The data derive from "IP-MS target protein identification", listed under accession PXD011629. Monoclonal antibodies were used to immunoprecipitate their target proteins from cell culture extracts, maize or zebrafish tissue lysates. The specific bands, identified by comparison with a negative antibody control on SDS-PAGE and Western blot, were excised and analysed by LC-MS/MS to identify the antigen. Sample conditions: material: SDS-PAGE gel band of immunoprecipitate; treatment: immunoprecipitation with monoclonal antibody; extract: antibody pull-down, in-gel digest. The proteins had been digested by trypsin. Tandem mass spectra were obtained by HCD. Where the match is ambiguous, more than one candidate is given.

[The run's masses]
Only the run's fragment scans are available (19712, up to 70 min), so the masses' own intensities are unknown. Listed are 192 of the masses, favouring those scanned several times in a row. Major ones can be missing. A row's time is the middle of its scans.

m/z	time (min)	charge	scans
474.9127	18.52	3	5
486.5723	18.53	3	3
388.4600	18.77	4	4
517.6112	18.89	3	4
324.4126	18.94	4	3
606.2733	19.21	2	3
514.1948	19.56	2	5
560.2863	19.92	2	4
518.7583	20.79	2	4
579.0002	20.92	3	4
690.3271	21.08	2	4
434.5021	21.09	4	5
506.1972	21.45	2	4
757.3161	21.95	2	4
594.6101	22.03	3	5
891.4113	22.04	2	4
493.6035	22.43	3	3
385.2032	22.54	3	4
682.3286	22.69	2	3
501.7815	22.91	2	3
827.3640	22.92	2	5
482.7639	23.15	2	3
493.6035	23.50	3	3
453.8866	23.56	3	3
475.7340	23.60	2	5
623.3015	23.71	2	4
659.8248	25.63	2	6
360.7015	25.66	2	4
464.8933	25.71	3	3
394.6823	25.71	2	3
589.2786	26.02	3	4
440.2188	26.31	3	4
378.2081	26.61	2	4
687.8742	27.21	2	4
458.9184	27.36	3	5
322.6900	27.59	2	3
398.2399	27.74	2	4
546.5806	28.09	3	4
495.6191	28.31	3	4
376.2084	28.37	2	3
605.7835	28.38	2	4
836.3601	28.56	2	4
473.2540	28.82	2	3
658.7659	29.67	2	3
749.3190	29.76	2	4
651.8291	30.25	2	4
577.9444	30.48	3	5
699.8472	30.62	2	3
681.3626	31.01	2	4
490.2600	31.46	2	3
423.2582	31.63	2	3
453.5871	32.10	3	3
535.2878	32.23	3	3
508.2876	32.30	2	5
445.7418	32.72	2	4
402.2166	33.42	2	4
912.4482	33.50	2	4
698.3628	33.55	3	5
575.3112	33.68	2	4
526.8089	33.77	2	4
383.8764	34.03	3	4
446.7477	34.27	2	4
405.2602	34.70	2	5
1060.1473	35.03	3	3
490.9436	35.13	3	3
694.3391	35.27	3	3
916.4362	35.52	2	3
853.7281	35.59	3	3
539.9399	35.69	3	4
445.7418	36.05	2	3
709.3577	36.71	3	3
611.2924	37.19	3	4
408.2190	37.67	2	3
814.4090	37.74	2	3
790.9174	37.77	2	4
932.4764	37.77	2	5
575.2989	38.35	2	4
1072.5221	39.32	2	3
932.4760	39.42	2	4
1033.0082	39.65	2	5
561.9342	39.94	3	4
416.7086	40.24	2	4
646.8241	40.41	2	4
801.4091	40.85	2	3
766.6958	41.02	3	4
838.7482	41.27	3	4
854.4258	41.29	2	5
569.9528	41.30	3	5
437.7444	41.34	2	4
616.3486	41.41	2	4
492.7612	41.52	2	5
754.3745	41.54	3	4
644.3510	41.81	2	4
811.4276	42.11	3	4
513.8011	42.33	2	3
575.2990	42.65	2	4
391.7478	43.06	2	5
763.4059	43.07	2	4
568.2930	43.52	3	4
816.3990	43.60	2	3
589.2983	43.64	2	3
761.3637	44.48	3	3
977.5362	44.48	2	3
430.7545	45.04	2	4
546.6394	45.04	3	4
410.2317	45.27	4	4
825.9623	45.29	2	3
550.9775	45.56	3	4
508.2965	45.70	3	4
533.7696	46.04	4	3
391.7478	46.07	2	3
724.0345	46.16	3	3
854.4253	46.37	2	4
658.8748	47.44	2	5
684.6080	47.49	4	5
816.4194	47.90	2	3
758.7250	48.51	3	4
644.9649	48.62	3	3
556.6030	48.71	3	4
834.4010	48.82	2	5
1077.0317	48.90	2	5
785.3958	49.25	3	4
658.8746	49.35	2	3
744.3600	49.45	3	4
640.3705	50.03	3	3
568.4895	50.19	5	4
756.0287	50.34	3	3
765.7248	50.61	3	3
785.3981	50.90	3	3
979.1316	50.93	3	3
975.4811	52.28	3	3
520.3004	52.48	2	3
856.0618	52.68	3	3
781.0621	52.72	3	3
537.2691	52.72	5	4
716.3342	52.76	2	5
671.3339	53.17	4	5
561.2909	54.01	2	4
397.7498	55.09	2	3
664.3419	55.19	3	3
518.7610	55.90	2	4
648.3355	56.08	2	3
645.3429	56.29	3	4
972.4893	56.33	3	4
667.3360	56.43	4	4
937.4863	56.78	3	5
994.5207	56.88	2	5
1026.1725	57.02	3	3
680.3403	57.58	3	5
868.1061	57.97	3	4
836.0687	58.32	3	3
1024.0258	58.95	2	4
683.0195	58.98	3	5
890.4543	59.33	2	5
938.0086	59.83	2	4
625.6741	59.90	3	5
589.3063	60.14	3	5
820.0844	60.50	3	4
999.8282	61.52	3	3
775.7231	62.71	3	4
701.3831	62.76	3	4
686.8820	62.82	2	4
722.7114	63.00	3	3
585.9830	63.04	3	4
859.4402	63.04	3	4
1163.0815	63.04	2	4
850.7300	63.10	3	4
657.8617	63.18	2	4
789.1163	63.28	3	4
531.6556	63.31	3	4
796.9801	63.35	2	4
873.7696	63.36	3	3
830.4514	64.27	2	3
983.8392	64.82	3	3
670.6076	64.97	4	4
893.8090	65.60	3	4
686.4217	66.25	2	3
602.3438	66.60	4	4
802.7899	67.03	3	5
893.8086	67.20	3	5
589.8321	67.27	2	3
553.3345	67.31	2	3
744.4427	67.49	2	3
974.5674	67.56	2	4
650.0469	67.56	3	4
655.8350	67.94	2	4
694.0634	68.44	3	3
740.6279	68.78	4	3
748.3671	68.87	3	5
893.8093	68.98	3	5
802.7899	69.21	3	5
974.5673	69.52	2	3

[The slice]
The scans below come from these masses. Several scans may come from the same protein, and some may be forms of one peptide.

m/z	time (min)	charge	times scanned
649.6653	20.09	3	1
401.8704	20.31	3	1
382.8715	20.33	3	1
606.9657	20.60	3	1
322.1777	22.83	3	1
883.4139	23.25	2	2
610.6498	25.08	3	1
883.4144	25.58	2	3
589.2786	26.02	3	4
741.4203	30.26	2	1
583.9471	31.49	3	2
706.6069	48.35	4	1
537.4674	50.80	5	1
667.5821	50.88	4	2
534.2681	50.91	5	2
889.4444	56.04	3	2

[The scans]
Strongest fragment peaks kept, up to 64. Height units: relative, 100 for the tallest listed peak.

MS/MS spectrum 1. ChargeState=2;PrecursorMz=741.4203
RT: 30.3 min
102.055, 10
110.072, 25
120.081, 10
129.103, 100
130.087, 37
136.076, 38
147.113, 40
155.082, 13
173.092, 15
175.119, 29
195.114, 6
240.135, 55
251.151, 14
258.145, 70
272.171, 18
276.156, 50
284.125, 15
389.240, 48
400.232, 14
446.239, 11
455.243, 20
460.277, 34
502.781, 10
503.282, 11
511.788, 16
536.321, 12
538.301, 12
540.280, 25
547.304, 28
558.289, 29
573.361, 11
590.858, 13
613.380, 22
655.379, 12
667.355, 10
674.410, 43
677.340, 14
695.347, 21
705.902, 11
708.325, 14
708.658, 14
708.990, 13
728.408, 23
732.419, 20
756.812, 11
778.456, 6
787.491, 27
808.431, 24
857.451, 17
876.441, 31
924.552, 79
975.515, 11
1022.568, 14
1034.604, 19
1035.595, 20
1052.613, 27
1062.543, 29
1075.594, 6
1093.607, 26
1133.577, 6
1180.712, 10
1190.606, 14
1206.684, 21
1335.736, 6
Match: ATEKQHITLALEK
Assignment confidence: 99%
Protein: MICOS complex subunit MIC60 (IMMT, Q16891, Homo sapiens)
Labelled peaks:
- y1, 147.113
- y2, 276.156
- y3, 389.240
- y4, 460.277
- y5, 573.361
- y6, 674.410
- y7, 787.491
- y8, 924.552
- y9, 1052.613
- y10, 1180.712
- y10(2+), 590.858
- y11(2+), 655.379
- y12(2+), 705.902
- b2, 173.092
- b5, 558.289
- b6, 695.347
- b7, 808.431
- b8(2+), 455.243
- b9, 1022.568
- b9(2+), 511.788
- b10, 1093.607
- b10(2+), 547.304
- b11, 1206.684
- b12, 1335.736
- y1-H2O, 129.103
- y1-NH3, 130.087
- y2-H2O, 258.145
- y9-H2O, 1034.604
- y9-NH3, 1035.595
- b2-H2O, 155.082
- b3-H2O, 284.125
- b5-H2O, 540.280
- b6-H2O, 677.340
- b8-H2O(2+), 446.239
- b9-H2O(2+), 502.781
- b10-H2O, 1075.594
- b10-H2O(2+), 538.301
- a6, 667.355
- parent-H2O(2+), 732.419
- internal HI, 251.151
- immonium E, 102.055
- immonium H, 110.072
- b9-H2O(2+) isotope, 503.282

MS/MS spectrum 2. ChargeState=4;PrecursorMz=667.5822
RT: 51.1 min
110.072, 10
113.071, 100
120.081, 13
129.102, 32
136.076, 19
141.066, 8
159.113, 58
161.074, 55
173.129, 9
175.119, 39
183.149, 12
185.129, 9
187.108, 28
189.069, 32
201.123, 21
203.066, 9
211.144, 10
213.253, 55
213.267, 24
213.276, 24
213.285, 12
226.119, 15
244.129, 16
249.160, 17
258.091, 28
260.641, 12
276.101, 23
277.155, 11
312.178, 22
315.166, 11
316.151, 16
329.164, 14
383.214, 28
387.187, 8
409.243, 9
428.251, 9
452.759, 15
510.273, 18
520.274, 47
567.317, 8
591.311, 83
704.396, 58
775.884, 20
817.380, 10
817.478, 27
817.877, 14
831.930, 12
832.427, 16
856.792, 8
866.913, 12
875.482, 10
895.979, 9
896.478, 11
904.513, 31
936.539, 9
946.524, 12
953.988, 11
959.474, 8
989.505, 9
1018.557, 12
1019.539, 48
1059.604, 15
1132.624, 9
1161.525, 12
Match: GMSVSDLADKLSTDDLN(deam)SLIAHAHR
Assignment confidence: 99%
Protein: MICOS complex subunit MIC60 (IMMT, Q16891, Homo sapiens)
Labelled peaks:
- y1, 175.119
- y2, 312.178
- y3, 383.214
- y4, 520.274
- y4(2+), 260.641
- y5, 591.311
- y6, 704.396
- y7, 817.478
- y7(2+), 409.243
- y8, 904.513
- y8(2+), 452.759
- y9, 1019.539
- y9(2+), 510.273
- y10, 1132.624
- y14(2+), 775.884
- y15(2+), 832.427
- y16(2+), 896.478
- y17(2+), 953.988
- y18(2+), 989.505
- b2, 189.069
- b3, 276.101
- b3-H2O, 258.091
- a2, 161.074
- internal SV-CO, 159.113
- internal LS-CO, 173.129
- internal LA, 185.129
- internal SV, 187.108
- internal LS, 201.123
- internal SD, 203.066
- internal DK, 244.129
- internal ADK, 315.166
- internal SDL, 316.151
- internal SDLA, 387.187
- internal LADK, 428.251
- immonium H, 110.072

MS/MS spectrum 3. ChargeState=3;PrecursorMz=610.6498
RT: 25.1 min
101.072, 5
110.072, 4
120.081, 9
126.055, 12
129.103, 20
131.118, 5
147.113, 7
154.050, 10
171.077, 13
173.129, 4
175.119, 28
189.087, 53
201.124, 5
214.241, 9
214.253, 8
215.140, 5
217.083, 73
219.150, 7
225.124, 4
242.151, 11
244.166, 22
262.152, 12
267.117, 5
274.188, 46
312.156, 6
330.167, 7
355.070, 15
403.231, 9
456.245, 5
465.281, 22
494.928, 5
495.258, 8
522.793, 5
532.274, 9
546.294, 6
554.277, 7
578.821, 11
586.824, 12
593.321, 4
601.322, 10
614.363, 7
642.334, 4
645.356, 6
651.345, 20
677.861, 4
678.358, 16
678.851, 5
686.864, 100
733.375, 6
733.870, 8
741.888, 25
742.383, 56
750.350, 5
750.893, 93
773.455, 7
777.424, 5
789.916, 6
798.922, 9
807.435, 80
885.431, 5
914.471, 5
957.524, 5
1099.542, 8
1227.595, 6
Match: SEIQAEQDRKIEEVR
Assignment confidence: 99%
Protein: MICOS complex subunit MIC60 (IMMT, Q16891, Homo sapiens)
Labelled peaks:
- y1, 175.119
- y2, 274.188
- y3, 403.231
- y4, 532.274
- y5, 645.356
- y6, 773.455
- y7(2+), 465.281
- y8(2+), 522.793
- y9(2+), 586.824
- y10(2+), 651.345
- y11(2+), 686.864
- y12(2+), 750.893
- y13(2+), 807.435
- b2, 217.083
- b3, 330.167
- y10-H2O(2+), 642.334
- y11-H2O(2+), 677.861
- y12-H2O(2+), 741.888
- y12-NH3(2+), 742.383
- y13-NH3(2+), 798.922
- b3-H2O, 312.156
- a2, 189.087
- internal IQ, 242.151
- immonium Q, 101.072

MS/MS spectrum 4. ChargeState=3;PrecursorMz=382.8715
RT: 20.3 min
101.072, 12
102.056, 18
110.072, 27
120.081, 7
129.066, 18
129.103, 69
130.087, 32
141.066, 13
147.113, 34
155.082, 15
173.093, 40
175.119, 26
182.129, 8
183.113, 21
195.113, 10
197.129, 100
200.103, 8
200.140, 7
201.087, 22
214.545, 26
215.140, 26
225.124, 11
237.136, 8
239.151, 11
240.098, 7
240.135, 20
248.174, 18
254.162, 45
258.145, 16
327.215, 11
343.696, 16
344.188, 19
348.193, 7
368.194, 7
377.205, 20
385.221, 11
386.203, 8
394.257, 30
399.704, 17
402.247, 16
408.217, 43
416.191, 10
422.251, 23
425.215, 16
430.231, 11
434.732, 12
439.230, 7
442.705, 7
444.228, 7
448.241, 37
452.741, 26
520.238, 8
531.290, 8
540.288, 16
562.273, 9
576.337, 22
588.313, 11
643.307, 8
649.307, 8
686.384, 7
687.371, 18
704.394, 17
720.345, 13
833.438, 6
Match: ELAEQKATEK
Assignment confidence: 99%
Protein: MICOS complex subunit MIC60 (IMMT, Q16891, Homo sapiens)
Labelled peaks:
- y1, 147.113
- y3, 377.205
- y4, 448.241
- y5, 576.337
- y6, 704.394
- y7, 833.438
- y8(2+), 452.741
- y1-H2O, 129.103
- y1-NH3, 130.087
- y2-H2O, 258.145
- y4-H2O, 430.231
- y6-H2O, 686.384
- y6-NH3, 687.371
- y6-H2O(2+), 343.696
- y6-NH3(2+), 344.188
- y7-H2O(2+), 408.217
- y8-NH3(2+), 444.228
- b2-H2O, 225.124
- a1, 102.056
- a2, 215.140
- internal EQK-H2O, 368.194
- internal EQK, 386.203
- immonium Q, 101.072

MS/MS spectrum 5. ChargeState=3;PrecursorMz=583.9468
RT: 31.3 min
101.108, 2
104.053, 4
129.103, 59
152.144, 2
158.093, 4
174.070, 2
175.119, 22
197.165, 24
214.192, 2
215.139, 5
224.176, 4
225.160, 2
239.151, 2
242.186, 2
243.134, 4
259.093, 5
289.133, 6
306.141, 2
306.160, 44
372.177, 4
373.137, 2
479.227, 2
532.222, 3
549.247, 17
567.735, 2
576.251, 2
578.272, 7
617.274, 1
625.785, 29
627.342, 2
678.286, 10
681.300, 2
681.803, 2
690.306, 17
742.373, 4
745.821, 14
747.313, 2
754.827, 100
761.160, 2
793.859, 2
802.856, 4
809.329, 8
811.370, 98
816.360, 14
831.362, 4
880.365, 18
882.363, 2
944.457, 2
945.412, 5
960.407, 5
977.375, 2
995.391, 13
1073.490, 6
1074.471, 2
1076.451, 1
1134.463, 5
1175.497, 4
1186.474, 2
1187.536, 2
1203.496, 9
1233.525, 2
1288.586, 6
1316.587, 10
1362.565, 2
Match: KIEEVRDAMENEMR
Assignment confidence: 99%
Protein: MICOS complex subunit MIC60 (IMMT, Q16891, Homo sapiens)
Labelled peaks:
- y1, 175.119
- y2, 306.160
- y4, 549.247
- y5, 678.286
- y6, 809.329
- y7, 880.365
- y8, 995.391
- y9(2+), 576.251
- y10(2+), 625.785
- y11(2+), 690.306
- y12(2+), 754.827
- y13(2+), 811.370
- b2, 242.186
- y1-NH3, 158.093
- y2-NH3, 289.133
- y4-NH3, 532.222
- y8-H2O, 977.375
- y9-NH3, 1134.463
- y9-NH3(2+), 567.735
- y10-NH3, 1233.525
- y10-NH3(2+), 617.274
- y11-H2O(2+), 681.300
- y12-H2O(2+), 745.821
- y13-NH3(2+), 802.856
- b2-H2O, 224.176
- b2-NH3, 225.160
- a1, 101.108
- a2, 214.192
- parent-NH3(3+), 578.272
- internal IE-CO, 215.139
- internal IE, 243.134
- internal EE, 259.093
- internal IEE, 372.177
- internal ENE, 373.137
- immonium M, 104.053
- y11-H2O(2+) isotope, 681.803

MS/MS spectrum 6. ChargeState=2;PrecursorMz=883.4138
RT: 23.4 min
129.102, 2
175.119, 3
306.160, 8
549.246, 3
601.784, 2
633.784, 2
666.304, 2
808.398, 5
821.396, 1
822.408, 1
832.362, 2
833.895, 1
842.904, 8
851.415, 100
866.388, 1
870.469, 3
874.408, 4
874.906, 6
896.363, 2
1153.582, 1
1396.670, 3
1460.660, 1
Compared with scan 5, the neutral mass is about 15.99 Da heavier. Shared peaks include scan 5's y1, y2 and y4. Shifted by that mass, divided by the ion's charge: that scan's y7 to 896.363, y10(2+) to 633.784.
Match: KIEEVRDAM(ox)ENEMR
Assignment confidence: 90%
Protein: MICOS complex subunit MIC60 (IMMT, Q16891, Homo sapiens)
Labelled peaks:
- y1, 175.119
- y2, 306.160
- y4, 549.246
- y7, 896.363
- y10(2+), 633.784
- b7, 870.469
- b12, 1460.660
- y7-CH4SO, 832.362
- y10-CH4SO(2+), 601.784
- b10-CH4SO, 1153.582
- b12-CH4SO, 1396.670
- parent-CH4SO(2+), 851.415
- parent-H2O(2+), 874.408
- parent-NH3(2+), 874.906

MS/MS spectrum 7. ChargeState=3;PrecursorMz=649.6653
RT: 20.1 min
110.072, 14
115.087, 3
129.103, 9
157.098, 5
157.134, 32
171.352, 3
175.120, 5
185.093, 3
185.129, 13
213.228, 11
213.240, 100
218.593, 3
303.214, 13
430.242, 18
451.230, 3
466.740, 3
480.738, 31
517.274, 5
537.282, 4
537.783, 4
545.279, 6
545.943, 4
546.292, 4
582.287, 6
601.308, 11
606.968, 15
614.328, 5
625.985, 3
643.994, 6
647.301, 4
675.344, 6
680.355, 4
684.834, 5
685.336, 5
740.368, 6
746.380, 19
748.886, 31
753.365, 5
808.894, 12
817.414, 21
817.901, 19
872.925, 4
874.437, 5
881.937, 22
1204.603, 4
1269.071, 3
Match: ALEHHRSEIQAEQDRK
Assignment confidence: 99%
Protein: MICOS complex subunit MIC60 (IMMT, Q16891, Homo sapiens)
Labelled peaks:
- y2, 303.214
- y5, 675.344
- y6, 746.380
- y7, 874.437
- y11(2+), 680.355
- y12(2+), 748.886
- y13(2+), 817.414
- y13(3+), 545.279
- y14(2+), 881.937
- y15(3+), 625.985
- b2, 185.129
- b4, 451.230
- b8(2+), 480.738
- b9(2+), 537.282
- b10(2+), 601.308
- y1-H2O, 129.103
- y12-NH3(2+), 740.368
- y13-NH3(2+), 808.894
- y14-H2O(2+), 872.925
- a2, 157.134
- parent-NH3(3+), 643.994
- immonium H, 110.072
- b9(2+) isotope, 537.783

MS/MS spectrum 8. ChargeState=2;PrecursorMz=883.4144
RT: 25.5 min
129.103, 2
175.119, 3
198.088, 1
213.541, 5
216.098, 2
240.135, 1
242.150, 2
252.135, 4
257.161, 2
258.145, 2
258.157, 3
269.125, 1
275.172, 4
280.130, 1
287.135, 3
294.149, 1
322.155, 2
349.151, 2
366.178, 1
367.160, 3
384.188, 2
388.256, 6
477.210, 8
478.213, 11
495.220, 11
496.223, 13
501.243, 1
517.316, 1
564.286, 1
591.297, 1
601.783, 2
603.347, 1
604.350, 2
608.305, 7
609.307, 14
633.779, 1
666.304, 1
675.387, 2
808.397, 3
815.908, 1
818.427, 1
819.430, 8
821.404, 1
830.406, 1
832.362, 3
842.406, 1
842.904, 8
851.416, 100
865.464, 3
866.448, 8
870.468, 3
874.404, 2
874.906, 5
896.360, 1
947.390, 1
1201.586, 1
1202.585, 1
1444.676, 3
The same precursor as scan 6, but 2 min later. A modification may sit on another residue here, which would move the fragments between the two sites. Shared peaks include that scan's b7, y1, y7 and y10(2+).
Match: KIEEVRDAMENEM(ox)R
Assignment confidence: 90%
Protein: MICOS complex subunit MIC60 (IMMT, Q16891, Homo sapiens)
Labelled peaks:
- y1, 175.119
- y2, 322.155
- y7, 896.360
- y10(2+), 633.779
- b7, 870.468
- b10, 1201.586
- b12, 1444.676
- y2-CH4SO, 258.157
- y4-CH4SO, 501.243
- y7-CH4SO, 832.362
- y8-CH4SO, 947.390
- y10-CH4SO(2+), 601.783
- parent-CH4SO(2+), 851.416
- parent-H2O(2+), 874.404
- parent-NH3(2+), 874.906
- b10 isotope, 1202.585

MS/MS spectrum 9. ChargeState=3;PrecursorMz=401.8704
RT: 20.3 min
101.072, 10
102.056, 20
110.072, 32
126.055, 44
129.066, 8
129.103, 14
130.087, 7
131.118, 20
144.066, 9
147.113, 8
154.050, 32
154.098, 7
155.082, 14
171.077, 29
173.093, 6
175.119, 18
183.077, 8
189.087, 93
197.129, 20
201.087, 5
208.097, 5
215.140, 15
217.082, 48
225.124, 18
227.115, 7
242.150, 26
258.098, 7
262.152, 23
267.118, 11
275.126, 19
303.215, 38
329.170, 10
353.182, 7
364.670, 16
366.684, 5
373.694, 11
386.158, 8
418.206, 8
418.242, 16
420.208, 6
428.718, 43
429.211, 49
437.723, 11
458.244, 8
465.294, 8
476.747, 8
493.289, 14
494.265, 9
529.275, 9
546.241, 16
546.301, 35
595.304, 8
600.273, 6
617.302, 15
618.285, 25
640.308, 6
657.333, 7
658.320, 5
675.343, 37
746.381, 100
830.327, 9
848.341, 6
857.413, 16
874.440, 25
Compared with scan 3, the neutral mass is about 626.34 Da lighter. Recurring here: that scan's b2. Moved by the same mass, divided by the ion's charge: that scan's y6 to 147.113 (y1 here), y11(2+) to 373.694 (y6(2+) here), y12(2+) to 437.723 (y7(2+) here), y13(2+) to 494.265 (y8(2+) here).
Match: SEIQAEQDRK
Assignment confidence: 99%
Protein: MICOS complex subunit MIC60 (IMMT, Q16891, Homo sapiens)
Labelled peaks:
- y1, 147.113
- y2, 303.215
- y3, 418.242
- y4, 546.301
- y5, 675.343
- y6, 746.381
- y6(2+), 373.694
- y7, 874.440
- y7(2+), 437.723
- y8(2+), 494.265
- b2, 217.082
- y1-H2O, 129.103
- y1-NH3, 130.087
- y4-NH3, 529.275
- y5-H2O, 657.333
- y5-NH3, 658.320
- y5-H2O(2+), 329.170
- y7-NH3, 857.413
- y7-H2O(2+), 428.718
- y7-NH3(2+), 429.211
- a2, 189.087
- internal AE-CO, 173.093
- internal AE-H2O, 183.077
- internal AE, 201.087
- internal IQ, 242.150
- immonium Q, 101.072
- immonium E, 102.056

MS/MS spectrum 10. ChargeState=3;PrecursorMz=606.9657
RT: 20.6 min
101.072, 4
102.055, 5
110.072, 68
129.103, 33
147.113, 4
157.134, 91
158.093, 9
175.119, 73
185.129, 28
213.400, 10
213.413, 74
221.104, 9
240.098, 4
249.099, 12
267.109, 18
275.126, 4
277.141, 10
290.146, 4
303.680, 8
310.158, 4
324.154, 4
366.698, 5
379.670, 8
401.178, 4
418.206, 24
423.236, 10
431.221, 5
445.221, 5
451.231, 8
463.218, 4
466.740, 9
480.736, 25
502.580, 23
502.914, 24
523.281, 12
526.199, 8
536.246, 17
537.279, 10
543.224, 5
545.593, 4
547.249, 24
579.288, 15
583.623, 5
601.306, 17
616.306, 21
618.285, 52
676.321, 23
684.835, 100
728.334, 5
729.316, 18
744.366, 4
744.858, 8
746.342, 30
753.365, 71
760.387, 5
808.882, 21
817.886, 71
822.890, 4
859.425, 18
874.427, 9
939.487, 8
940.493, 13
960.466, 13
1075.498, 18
Against scan 7, this peptide measures about 128.10 Da lighter. The peaks in common include that scan's b2, b4, b8(2+), b9(2+) and b10(2+). Moved by the same mass, divided by the ion's charge: that scan's y2 to 175.119 (y1 here), y5 to 547.249 (y4 here), y6 to 618.285 (y5 here), y7 to 746.342 (y6 here), y11(2+) to 616.306 (y10(2+) here).
Match: ALEHHRSEIQAEQDR
Assignment confidence: 99%
Protein: MICOS complex subunit MIC60 (IMMT, Q16891, Homo sapiens)
Labelled peaks:
- y1, 175.119
- y2, 290.146
- y3, 418.206
- y4, 547.249
- y5, 618.285
- y6, 746.342
- y7, 859.425
- y9, 1075.498
- y10(2+), 616.306
- y11(2+), 684.835
- y12(2+), 753.365
- y12(3+), 502.580
- y13(2+), 817.886
- y13(3+), 545.593
- y14(2+), 874.427
- b2, 185.129
- b4, 451.231
- b8, 960.466
- b8(2+), 480.736
- b9(2+), 537.279
- b10(2+), 601.306
- b14(2+), 822.890
- y1-NH3, 158.093
- y3-NH3, 401.178
- y6-H2O, 728.334
- y6-NH3, 729.316
- y11-NH3(2+), 676.321
- y12-H2O(2+), 744.366
- y12-NH3(2+), 744.858
- y13-H2O(2+), 808.882
- a2, 157.134
- a4, 423.236
- internal EH-H2O, 249.099
- internal EH, 267.109
- internal HH, 275.126
- immonium Q, 101.072
- immonium E, 102.055
- immonium H, 110.072
- y12(3+) isotope, 502.914

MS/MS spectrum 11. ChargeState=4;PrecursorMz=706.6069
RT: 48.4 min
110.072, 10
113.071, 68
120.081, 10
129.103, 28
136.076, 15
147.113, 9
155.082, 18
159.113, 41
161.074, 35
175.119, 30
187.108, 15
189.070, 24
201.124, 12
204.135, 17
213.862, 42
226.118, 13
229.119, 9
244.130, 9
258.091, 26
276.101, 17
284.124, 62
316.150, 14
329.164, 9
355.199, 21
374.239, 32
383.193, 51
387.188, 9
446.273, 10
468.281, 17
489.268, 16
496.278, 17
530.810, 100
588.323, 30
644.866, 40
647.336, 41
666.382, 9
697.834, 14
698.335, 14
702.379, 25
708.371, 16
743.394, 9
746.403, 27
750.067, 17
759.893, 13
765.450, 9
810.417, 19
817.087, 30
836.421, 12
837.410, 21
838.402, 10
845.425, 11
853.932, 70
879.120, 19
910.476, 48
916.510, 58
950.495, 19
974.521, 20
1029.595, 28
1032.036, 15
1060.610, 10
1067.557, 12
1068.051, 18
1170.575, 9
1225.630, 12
Compared with scan 2, this peptide measures about 156.10 Da heavier. The peaks in common include that scan's b2, b3 and y1. Shifted by that mass, divided by the ion's charge: scan 2's y2 to 468.281 (y3 here), y8 to 1060.610 (y9 here), y8(2+) to 530.810 (y9(2+) here), y9(2+) to 588.323 (y10(2+) here), y14(2+) to 853.932 (y15(2+) here).
Match: GMSVSDLADKLSTDDLN(deam)SLIAHAHRR
Assignment confidence: 99%
Protein: MICOS complex subunit MIC60 (IMMT, Q16891, Homo sapiens)
Labelled peaks:
- y1, 175.119
- y3, 468.281
- y9, 1060.610
- y9(2+), 530.810
- y10(2+), 588.323
- y11(2+), 644.866
- y12(2+), 702.379
- y13(2+), 759.893
- y14(2+), 810.417
- y15(2+), 853.932
- y16(2+), 910.476
- y17(2+), 974.521
- y18(2+), 1032.036
- y19(2+), 1067.557
- y22(3+), 817.087
- y24(3+), 879.120
- b2, 189.070
- b3, 276.101
- y15-NH3(2+), 845.425
- b3-H2O, 258.091
- a2, 161.074
- internal SV-CO, 159.113
- internal SV, 187.108
- internal LS, 201.124
- internal DL, 229.119
- internal DK, 244.130
- internal SDL, 316.150
- internal SDLA, 387.188
- immonium H, 110.072
- y19(2+) isotope, 1068.051

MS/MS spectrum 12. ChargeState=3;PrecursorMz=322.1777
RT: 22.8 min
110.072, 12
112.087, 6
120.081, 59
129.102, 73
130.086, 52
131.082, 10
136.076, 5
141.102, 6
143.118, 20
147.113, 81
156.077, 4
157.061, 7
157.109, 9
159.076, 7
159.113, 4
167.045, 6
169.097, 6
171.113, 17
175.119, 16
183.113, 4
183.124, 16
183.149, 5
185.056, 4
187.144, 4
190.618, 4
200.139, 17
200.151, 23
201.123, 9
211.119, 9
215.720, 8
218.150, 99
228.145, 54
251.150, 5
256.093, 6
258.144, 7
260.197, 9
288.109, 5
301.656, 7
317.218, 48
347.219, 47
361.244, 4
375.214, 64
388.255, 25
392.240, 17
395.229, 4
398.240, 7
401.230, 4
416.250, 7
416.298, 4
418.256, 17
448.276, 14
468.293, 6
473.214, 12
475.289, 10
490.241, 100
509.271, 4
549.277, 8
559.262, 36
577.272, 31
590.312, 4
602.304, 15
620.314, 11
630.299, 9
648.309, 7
Match: RAFDSAVAK
Assignment confidence: 99%
Protein: MICOS complex subunit MIC60 (IMMT, Q16891, Homo sapiens)
Labelled peaks:
- y1, 147.113
- y2, 218.150
- y3, 317.218
- y3(2+), 159.113
- y4, 388.255
- y5, 475.289
- y6, 590.312
- b2, 228.145
- b3, 375.214
- b4, 490.241
- b5, 577.272
- b6, 648.309
- y1-H2O, 129.102
- y1-NH3, 130.086
- y2-H2O, 200.139
- y2-NH3, 201.123
- b2-NH3, 211.119
- b4-NH3, 473.214
- b5-H2O, 559.262
- b6-H2O, 630.299
- a2, 200.151
- a3, 347.219
- a5, 549.277
- a6, 620.314
- internal SA-CO, 131.082
- internal AV-CO, 143.118
- internal SA, 159.076
- internal AV, 171.113
- internal SAV, 258.144
- immonium R-NH3, 112.087
- immonium F, 120.081

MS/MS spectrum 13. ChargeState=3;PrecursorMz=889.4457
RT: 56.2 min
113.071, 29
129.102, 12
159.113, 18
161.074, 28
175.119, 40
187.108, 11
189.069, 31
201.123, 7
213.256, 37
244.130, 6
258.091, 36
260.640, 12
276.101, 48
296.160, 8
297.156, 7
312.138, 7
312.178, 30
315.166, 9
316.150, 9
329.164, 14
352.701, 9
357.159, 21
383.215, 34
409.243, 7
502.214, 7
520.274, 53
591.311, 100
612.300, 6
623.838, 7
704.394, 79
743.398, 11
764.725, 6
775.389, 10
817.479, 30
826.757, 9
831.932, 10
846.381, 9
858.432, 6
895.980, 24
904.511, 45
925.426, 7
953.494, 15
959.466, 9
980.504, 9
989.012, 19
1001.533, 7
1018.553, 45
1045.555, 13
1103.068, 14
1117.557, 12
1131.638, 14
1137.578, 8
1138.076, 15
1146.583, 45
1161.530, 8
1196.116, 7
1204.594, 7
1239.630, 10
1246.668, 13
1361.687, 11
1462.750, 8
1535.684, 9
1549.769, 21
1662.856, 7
Compared with scan 2, the neutral mass is about 0.98 Da lighter. Shared peaks include scan 2's y3, y4, y4(2+), y5, y6, y7, y7(2+) and y8. Shifted by that mass, divided by the ion's charge: scan 2's y9 to 1018.553, y10 to 1131.638, y14(2+) to 775.389, y15(2+) to 831.932, y16(2+) to 895.980.
Match: GMSVSDLADKLSTDDLNSLIAHAHR
Assignment confidence: 99%
Protein: MICOS complex subunit MIC60 (IMMT, Q16891, Homo sapiens)
Labelled peaks:
- y1, 175.119
- y2, 312.178
- y3, 383.215
- y4, 520.274
- y4(2+), 260.640
- y5, 591.311
- y5(2+), 296.160
- y6, 704.394
- y6(2+), 352.701
- y7, 817.479
- y7(2+), 409.243
- y8, 904.511
- y9, 1018.553
- y10, 1131.638
- y11, 1246.668
- y11(2+), 623.838
- y12, 1361.687
- y13, 1462.750
- y14, 1549.769
- y14(2+), 775.389
- y15, 1662.856
- y15(2+), 831.932
- y16(2+), 895.980
- y17(2+), 953.494
- y18(2+), 989.012
- y19(2+), 1045.555
- y20(2+), 1103.068
- y21(2+), 1146.583
- y22(2+), 1196.116
- y23(2+), 1239.630
- y23(3+), 826.757
- b2, 189.069
- b3, 276.101
- b11, 1117.557
- b12, 1204.594
- b15, 1535.684
- b18(2+), 925.426
- y9-NH3, 1001.533
- y18-NH3(2+), 980.504
- y21-H2O(2+), 1137.578
- y21-NH3(2+), 1138.076
- b3-H2O, 258.091
- b4-H2O, 357.159
- a2, 161.074
- internal SV-CO, 159.113
- internal SV, 187.108
- internal LS, 201.123
- internal DK, 244.130
- internal ADK, 315.166
- internal SDL, 316.150

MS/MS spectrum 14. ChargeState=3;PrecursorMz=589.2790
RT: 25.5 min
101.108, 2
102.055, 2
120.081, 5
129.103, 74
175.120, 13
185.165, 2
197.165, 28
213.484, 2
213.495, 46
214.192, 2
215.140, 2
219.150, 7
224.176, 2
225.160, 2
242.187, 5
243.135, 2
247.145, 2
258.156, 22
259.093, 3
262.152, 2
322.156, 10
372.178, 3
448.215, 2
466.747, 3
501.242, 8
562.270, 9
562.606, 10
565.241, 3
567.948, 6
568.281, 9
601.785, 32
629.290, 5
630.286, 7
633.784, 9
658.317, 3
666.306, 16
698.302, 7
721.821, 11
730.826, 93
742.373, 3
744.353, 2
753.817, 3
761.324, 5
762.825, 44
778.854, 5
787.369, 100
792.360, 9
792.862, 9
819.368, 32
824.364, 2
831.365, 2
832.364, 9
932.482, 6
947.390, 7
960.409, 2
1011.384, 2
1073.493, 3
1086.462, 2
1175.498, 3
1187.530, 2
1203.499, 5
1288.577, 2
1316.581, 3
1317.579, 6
Same neutral mass as scan 8, at another charge and at about the same time. Recurring here: that scan's y1, y2 and y10(2+).
Match: KIEEVRDAMENEM(ox)R
Assignment confidence: 98%
Protein: MICOS complex subunit MIC60 (IMMT, Q16891, Homo sapiens)
Labelled peaks:
- y1, 175.120
- y2, 322.156
- y4, 565.241
- y8, 1011.384
- y10(2+), 633.784
- y11(2+), 698.302
- y12(2+), 762.825
- y13(2+), 819.368
- b2, 242.187
- b11(2+), 658.317
- y2-CH4SO, 258.156
- y4-CH4SO, 501.242
- y5-CH4SO, 630.286
- y6-CH4SO, 761.324
- y7-CH4SO, 832.364
- y8-CH4SO, 947.390
- y10-CH4SO(2+), 601.785
- y11-CH4SO(2+), 666.306
- y12-CH4SO(2+), 730.826
- y12-H2O(2+), 753.817
- y13-CH4SO(2+), 787.369
- b2-H2O, 224.176
- b2-NH3, 225.160
- a1, 101.108
- a2, 214.192
- parent-CH4SO(3+), 567.948
- immonium E, 102.055
- parent-CH4SO(3+) isotope, 568.281

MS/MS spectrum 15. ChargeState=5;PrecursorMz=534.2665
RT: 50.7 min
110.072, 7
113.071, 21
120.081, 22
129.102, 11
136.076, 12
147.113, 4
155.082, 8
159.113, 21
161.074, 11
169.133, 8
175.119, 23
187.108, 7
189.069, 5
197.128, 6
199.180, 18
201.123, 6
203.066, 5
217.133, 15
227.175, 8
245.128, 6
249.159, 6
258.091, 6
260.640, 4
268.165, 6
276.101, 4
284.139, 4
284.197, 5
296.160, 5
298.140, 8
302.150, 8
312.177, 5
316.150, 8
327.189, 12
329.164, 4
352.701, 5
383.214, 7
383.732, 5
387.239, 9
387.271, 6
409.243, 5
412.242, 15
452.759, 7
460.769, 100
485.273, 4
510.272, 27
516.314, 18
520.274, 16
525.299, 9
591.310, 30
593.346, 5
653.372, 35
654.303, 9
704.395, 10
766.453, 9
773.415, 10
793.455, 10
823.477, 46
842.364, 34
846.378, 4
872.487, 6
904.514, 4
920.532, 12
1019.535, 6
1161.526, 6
The same neutral mass as scan 2, at another charge and at about the same time. Recurring here: scan 2's y4(2+), y5, y6, y7(2+), y8, y8(2+), y9 and y9(2+).
Match: GMSVSDLADKLSTDDLN(deam)SLIAHAHR
Assignment confidence: 90%
Protein: MICOS complex subunit MIC60 (IMMT, Q16891, Homo sapiens)
Labelled peaks:
- y1, 175.119
- y2, 312.177
- y3, 383.214
- y4, 520.274
- y4(2+), 260.640
- y5, 591.310
- y5(2+), 296.160
- y6, 704.395
- y6(2+), 352.701
- y7(2+), 409.243
- y8, 904.514
- y8(2+), 452.759
- y9, 1019.535
- y9(2+), 510.272
- b2, 189.069
- b3, 276.101
- b3-H2O, 258.091
- a2, 161.074
- internal SDL-H2O, 298.140
- internal SDL, 316.150
- immonium H, 110.072

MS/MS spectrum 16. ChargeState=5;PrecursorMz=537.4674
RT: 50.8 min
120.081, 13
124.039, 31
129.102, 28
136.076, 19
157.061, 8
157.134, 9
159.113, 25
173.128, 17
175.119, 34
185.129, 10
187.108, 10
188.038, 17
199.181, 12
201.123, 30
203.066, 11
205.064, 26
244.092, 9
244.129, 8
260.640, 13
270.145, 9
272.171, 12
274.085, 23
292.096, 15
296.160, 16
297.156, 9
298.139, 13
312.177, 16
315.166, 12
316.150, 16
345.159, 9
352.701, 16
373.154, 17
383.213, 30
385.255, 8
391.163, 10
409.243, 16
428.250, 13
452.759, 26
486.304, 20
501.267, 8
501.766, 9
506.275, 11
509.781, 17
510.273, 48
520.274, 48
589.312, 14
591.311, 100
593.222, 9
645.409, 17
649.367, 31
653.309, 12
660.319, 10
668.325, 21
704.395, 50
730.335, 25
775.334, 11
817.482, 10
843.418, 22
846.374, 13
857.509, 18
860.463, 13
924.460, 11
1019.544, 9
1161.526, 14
Relative to scan 2, the neutral mass is about 16.00 Da heavier. The peaks in common include scan 2's y4(2+), y5, y6, y7, y7(2+), y8(2+), y9 and y9(2+). Moved by the same mass: that scan's b2 to 205.064, b3 to 292.096.
Match: GM(ox)SVSDLADKLSTDDLN(deam)SLIAHAHR
Assignment confidence: 75%
Close rivals: GM(ox)SVSDLADKLSTDDLNSLIAHAHR at M+1 - 20%
A deamidated peptide is hard to tell from a heavier isotope of the unmodified one.
Protein: MICOS complex subunit MIC60 (IMMT, Q16891, Homo sapiens)
Labelled peaks (first sequence):
- y1, 175.119
- y2, 312.177
- y3, 383.213
- y4, 520.274
- y4(2+), 260.640
- y5, 591.311
- y5(2+), 296.160
- y6, 704.395
- y6(2+), 352.701
- y7, 817.482
- y7(2+), 409.243
- y8(2+), 452.759
- y9, 1019.544
- y9(2+), 510.273
- b2, 205.064
- b3, 292.096
- b4, 391.163
- b6, 593.222
- y9-H2O(2+), 501.267
- b3-H2O, 274.085
- b4-H2O, 373.154
- internal LA-CO, 157.134
- internal SV-CO, 159.113
- internal LS-CO, 173.128
- internal LA, 185.129
- internal SV, 187.108
- internal LS, 201.123
- internal SD, 203.066
- internal DK, 244.129
- internal SDL-H2O, 298.139
- internal ADK, 315.166
- internal SDL, 316.150
- internal LADK, 428.250
- y9-H2O(2+) isotope, 501.766

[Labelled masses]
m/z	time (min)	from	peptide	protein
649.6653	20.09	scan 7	ALEHHRSEIQAEQDRK	IMMT
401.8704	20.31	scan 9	SEIQAEQDRK	IMMT
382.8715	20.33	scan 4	ELAEQKATEK	IMMT
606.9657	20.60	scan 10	ALEHHRSEIQAEQDR	IMMT
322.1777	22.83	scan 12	RAFDSAVAK	IMMT
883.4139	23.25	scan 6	KIEEVRDAM(ox)ENEMR	IMMT
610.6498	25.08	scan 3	SEIQAEQDRKIEEVR	IMMT
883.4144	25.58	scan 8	KIEEVRDAMENEM(ox)R	IMMT
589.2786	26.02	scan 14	KIEEVRDAMENEM(ox)R	IMMT
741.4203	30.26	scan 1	ATEKQHITLALEK	IMMT
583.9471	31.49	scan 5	KIEEVRDAMENEMR	IMMT
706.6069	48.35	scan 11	GMSVSDLADKLSTDDLN(deam)SLIAHAHRR	IMMT
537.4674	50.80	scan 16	GM(ox)SVSDLADKLSTDDLN(deam)SLIAHAHR (uncertain)	IMMT
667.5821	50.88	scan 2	GMSVSDLADKLSTDDLN(deam)SLIAHAHR	IMMT
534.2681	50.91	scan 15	GMSVSDLADKLSTDDLN(deam)SLIAHAHR	IMMT
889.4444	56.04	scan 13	GMSVSDLADKLSTDDLNSLIAHAHR	IMMT

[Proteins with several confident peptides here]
- Scans 1, 2, 3, 4, 5, 6, 7, 8, 9, 10, 11, 12, 13, 14, 15 and 16: 10 peptides of MICOS complex subunit MIC60 (IMMT, Q16891, Homo sapiens). These scans cover residues 386-411, 418-436 and 443-480 of its 758 residues.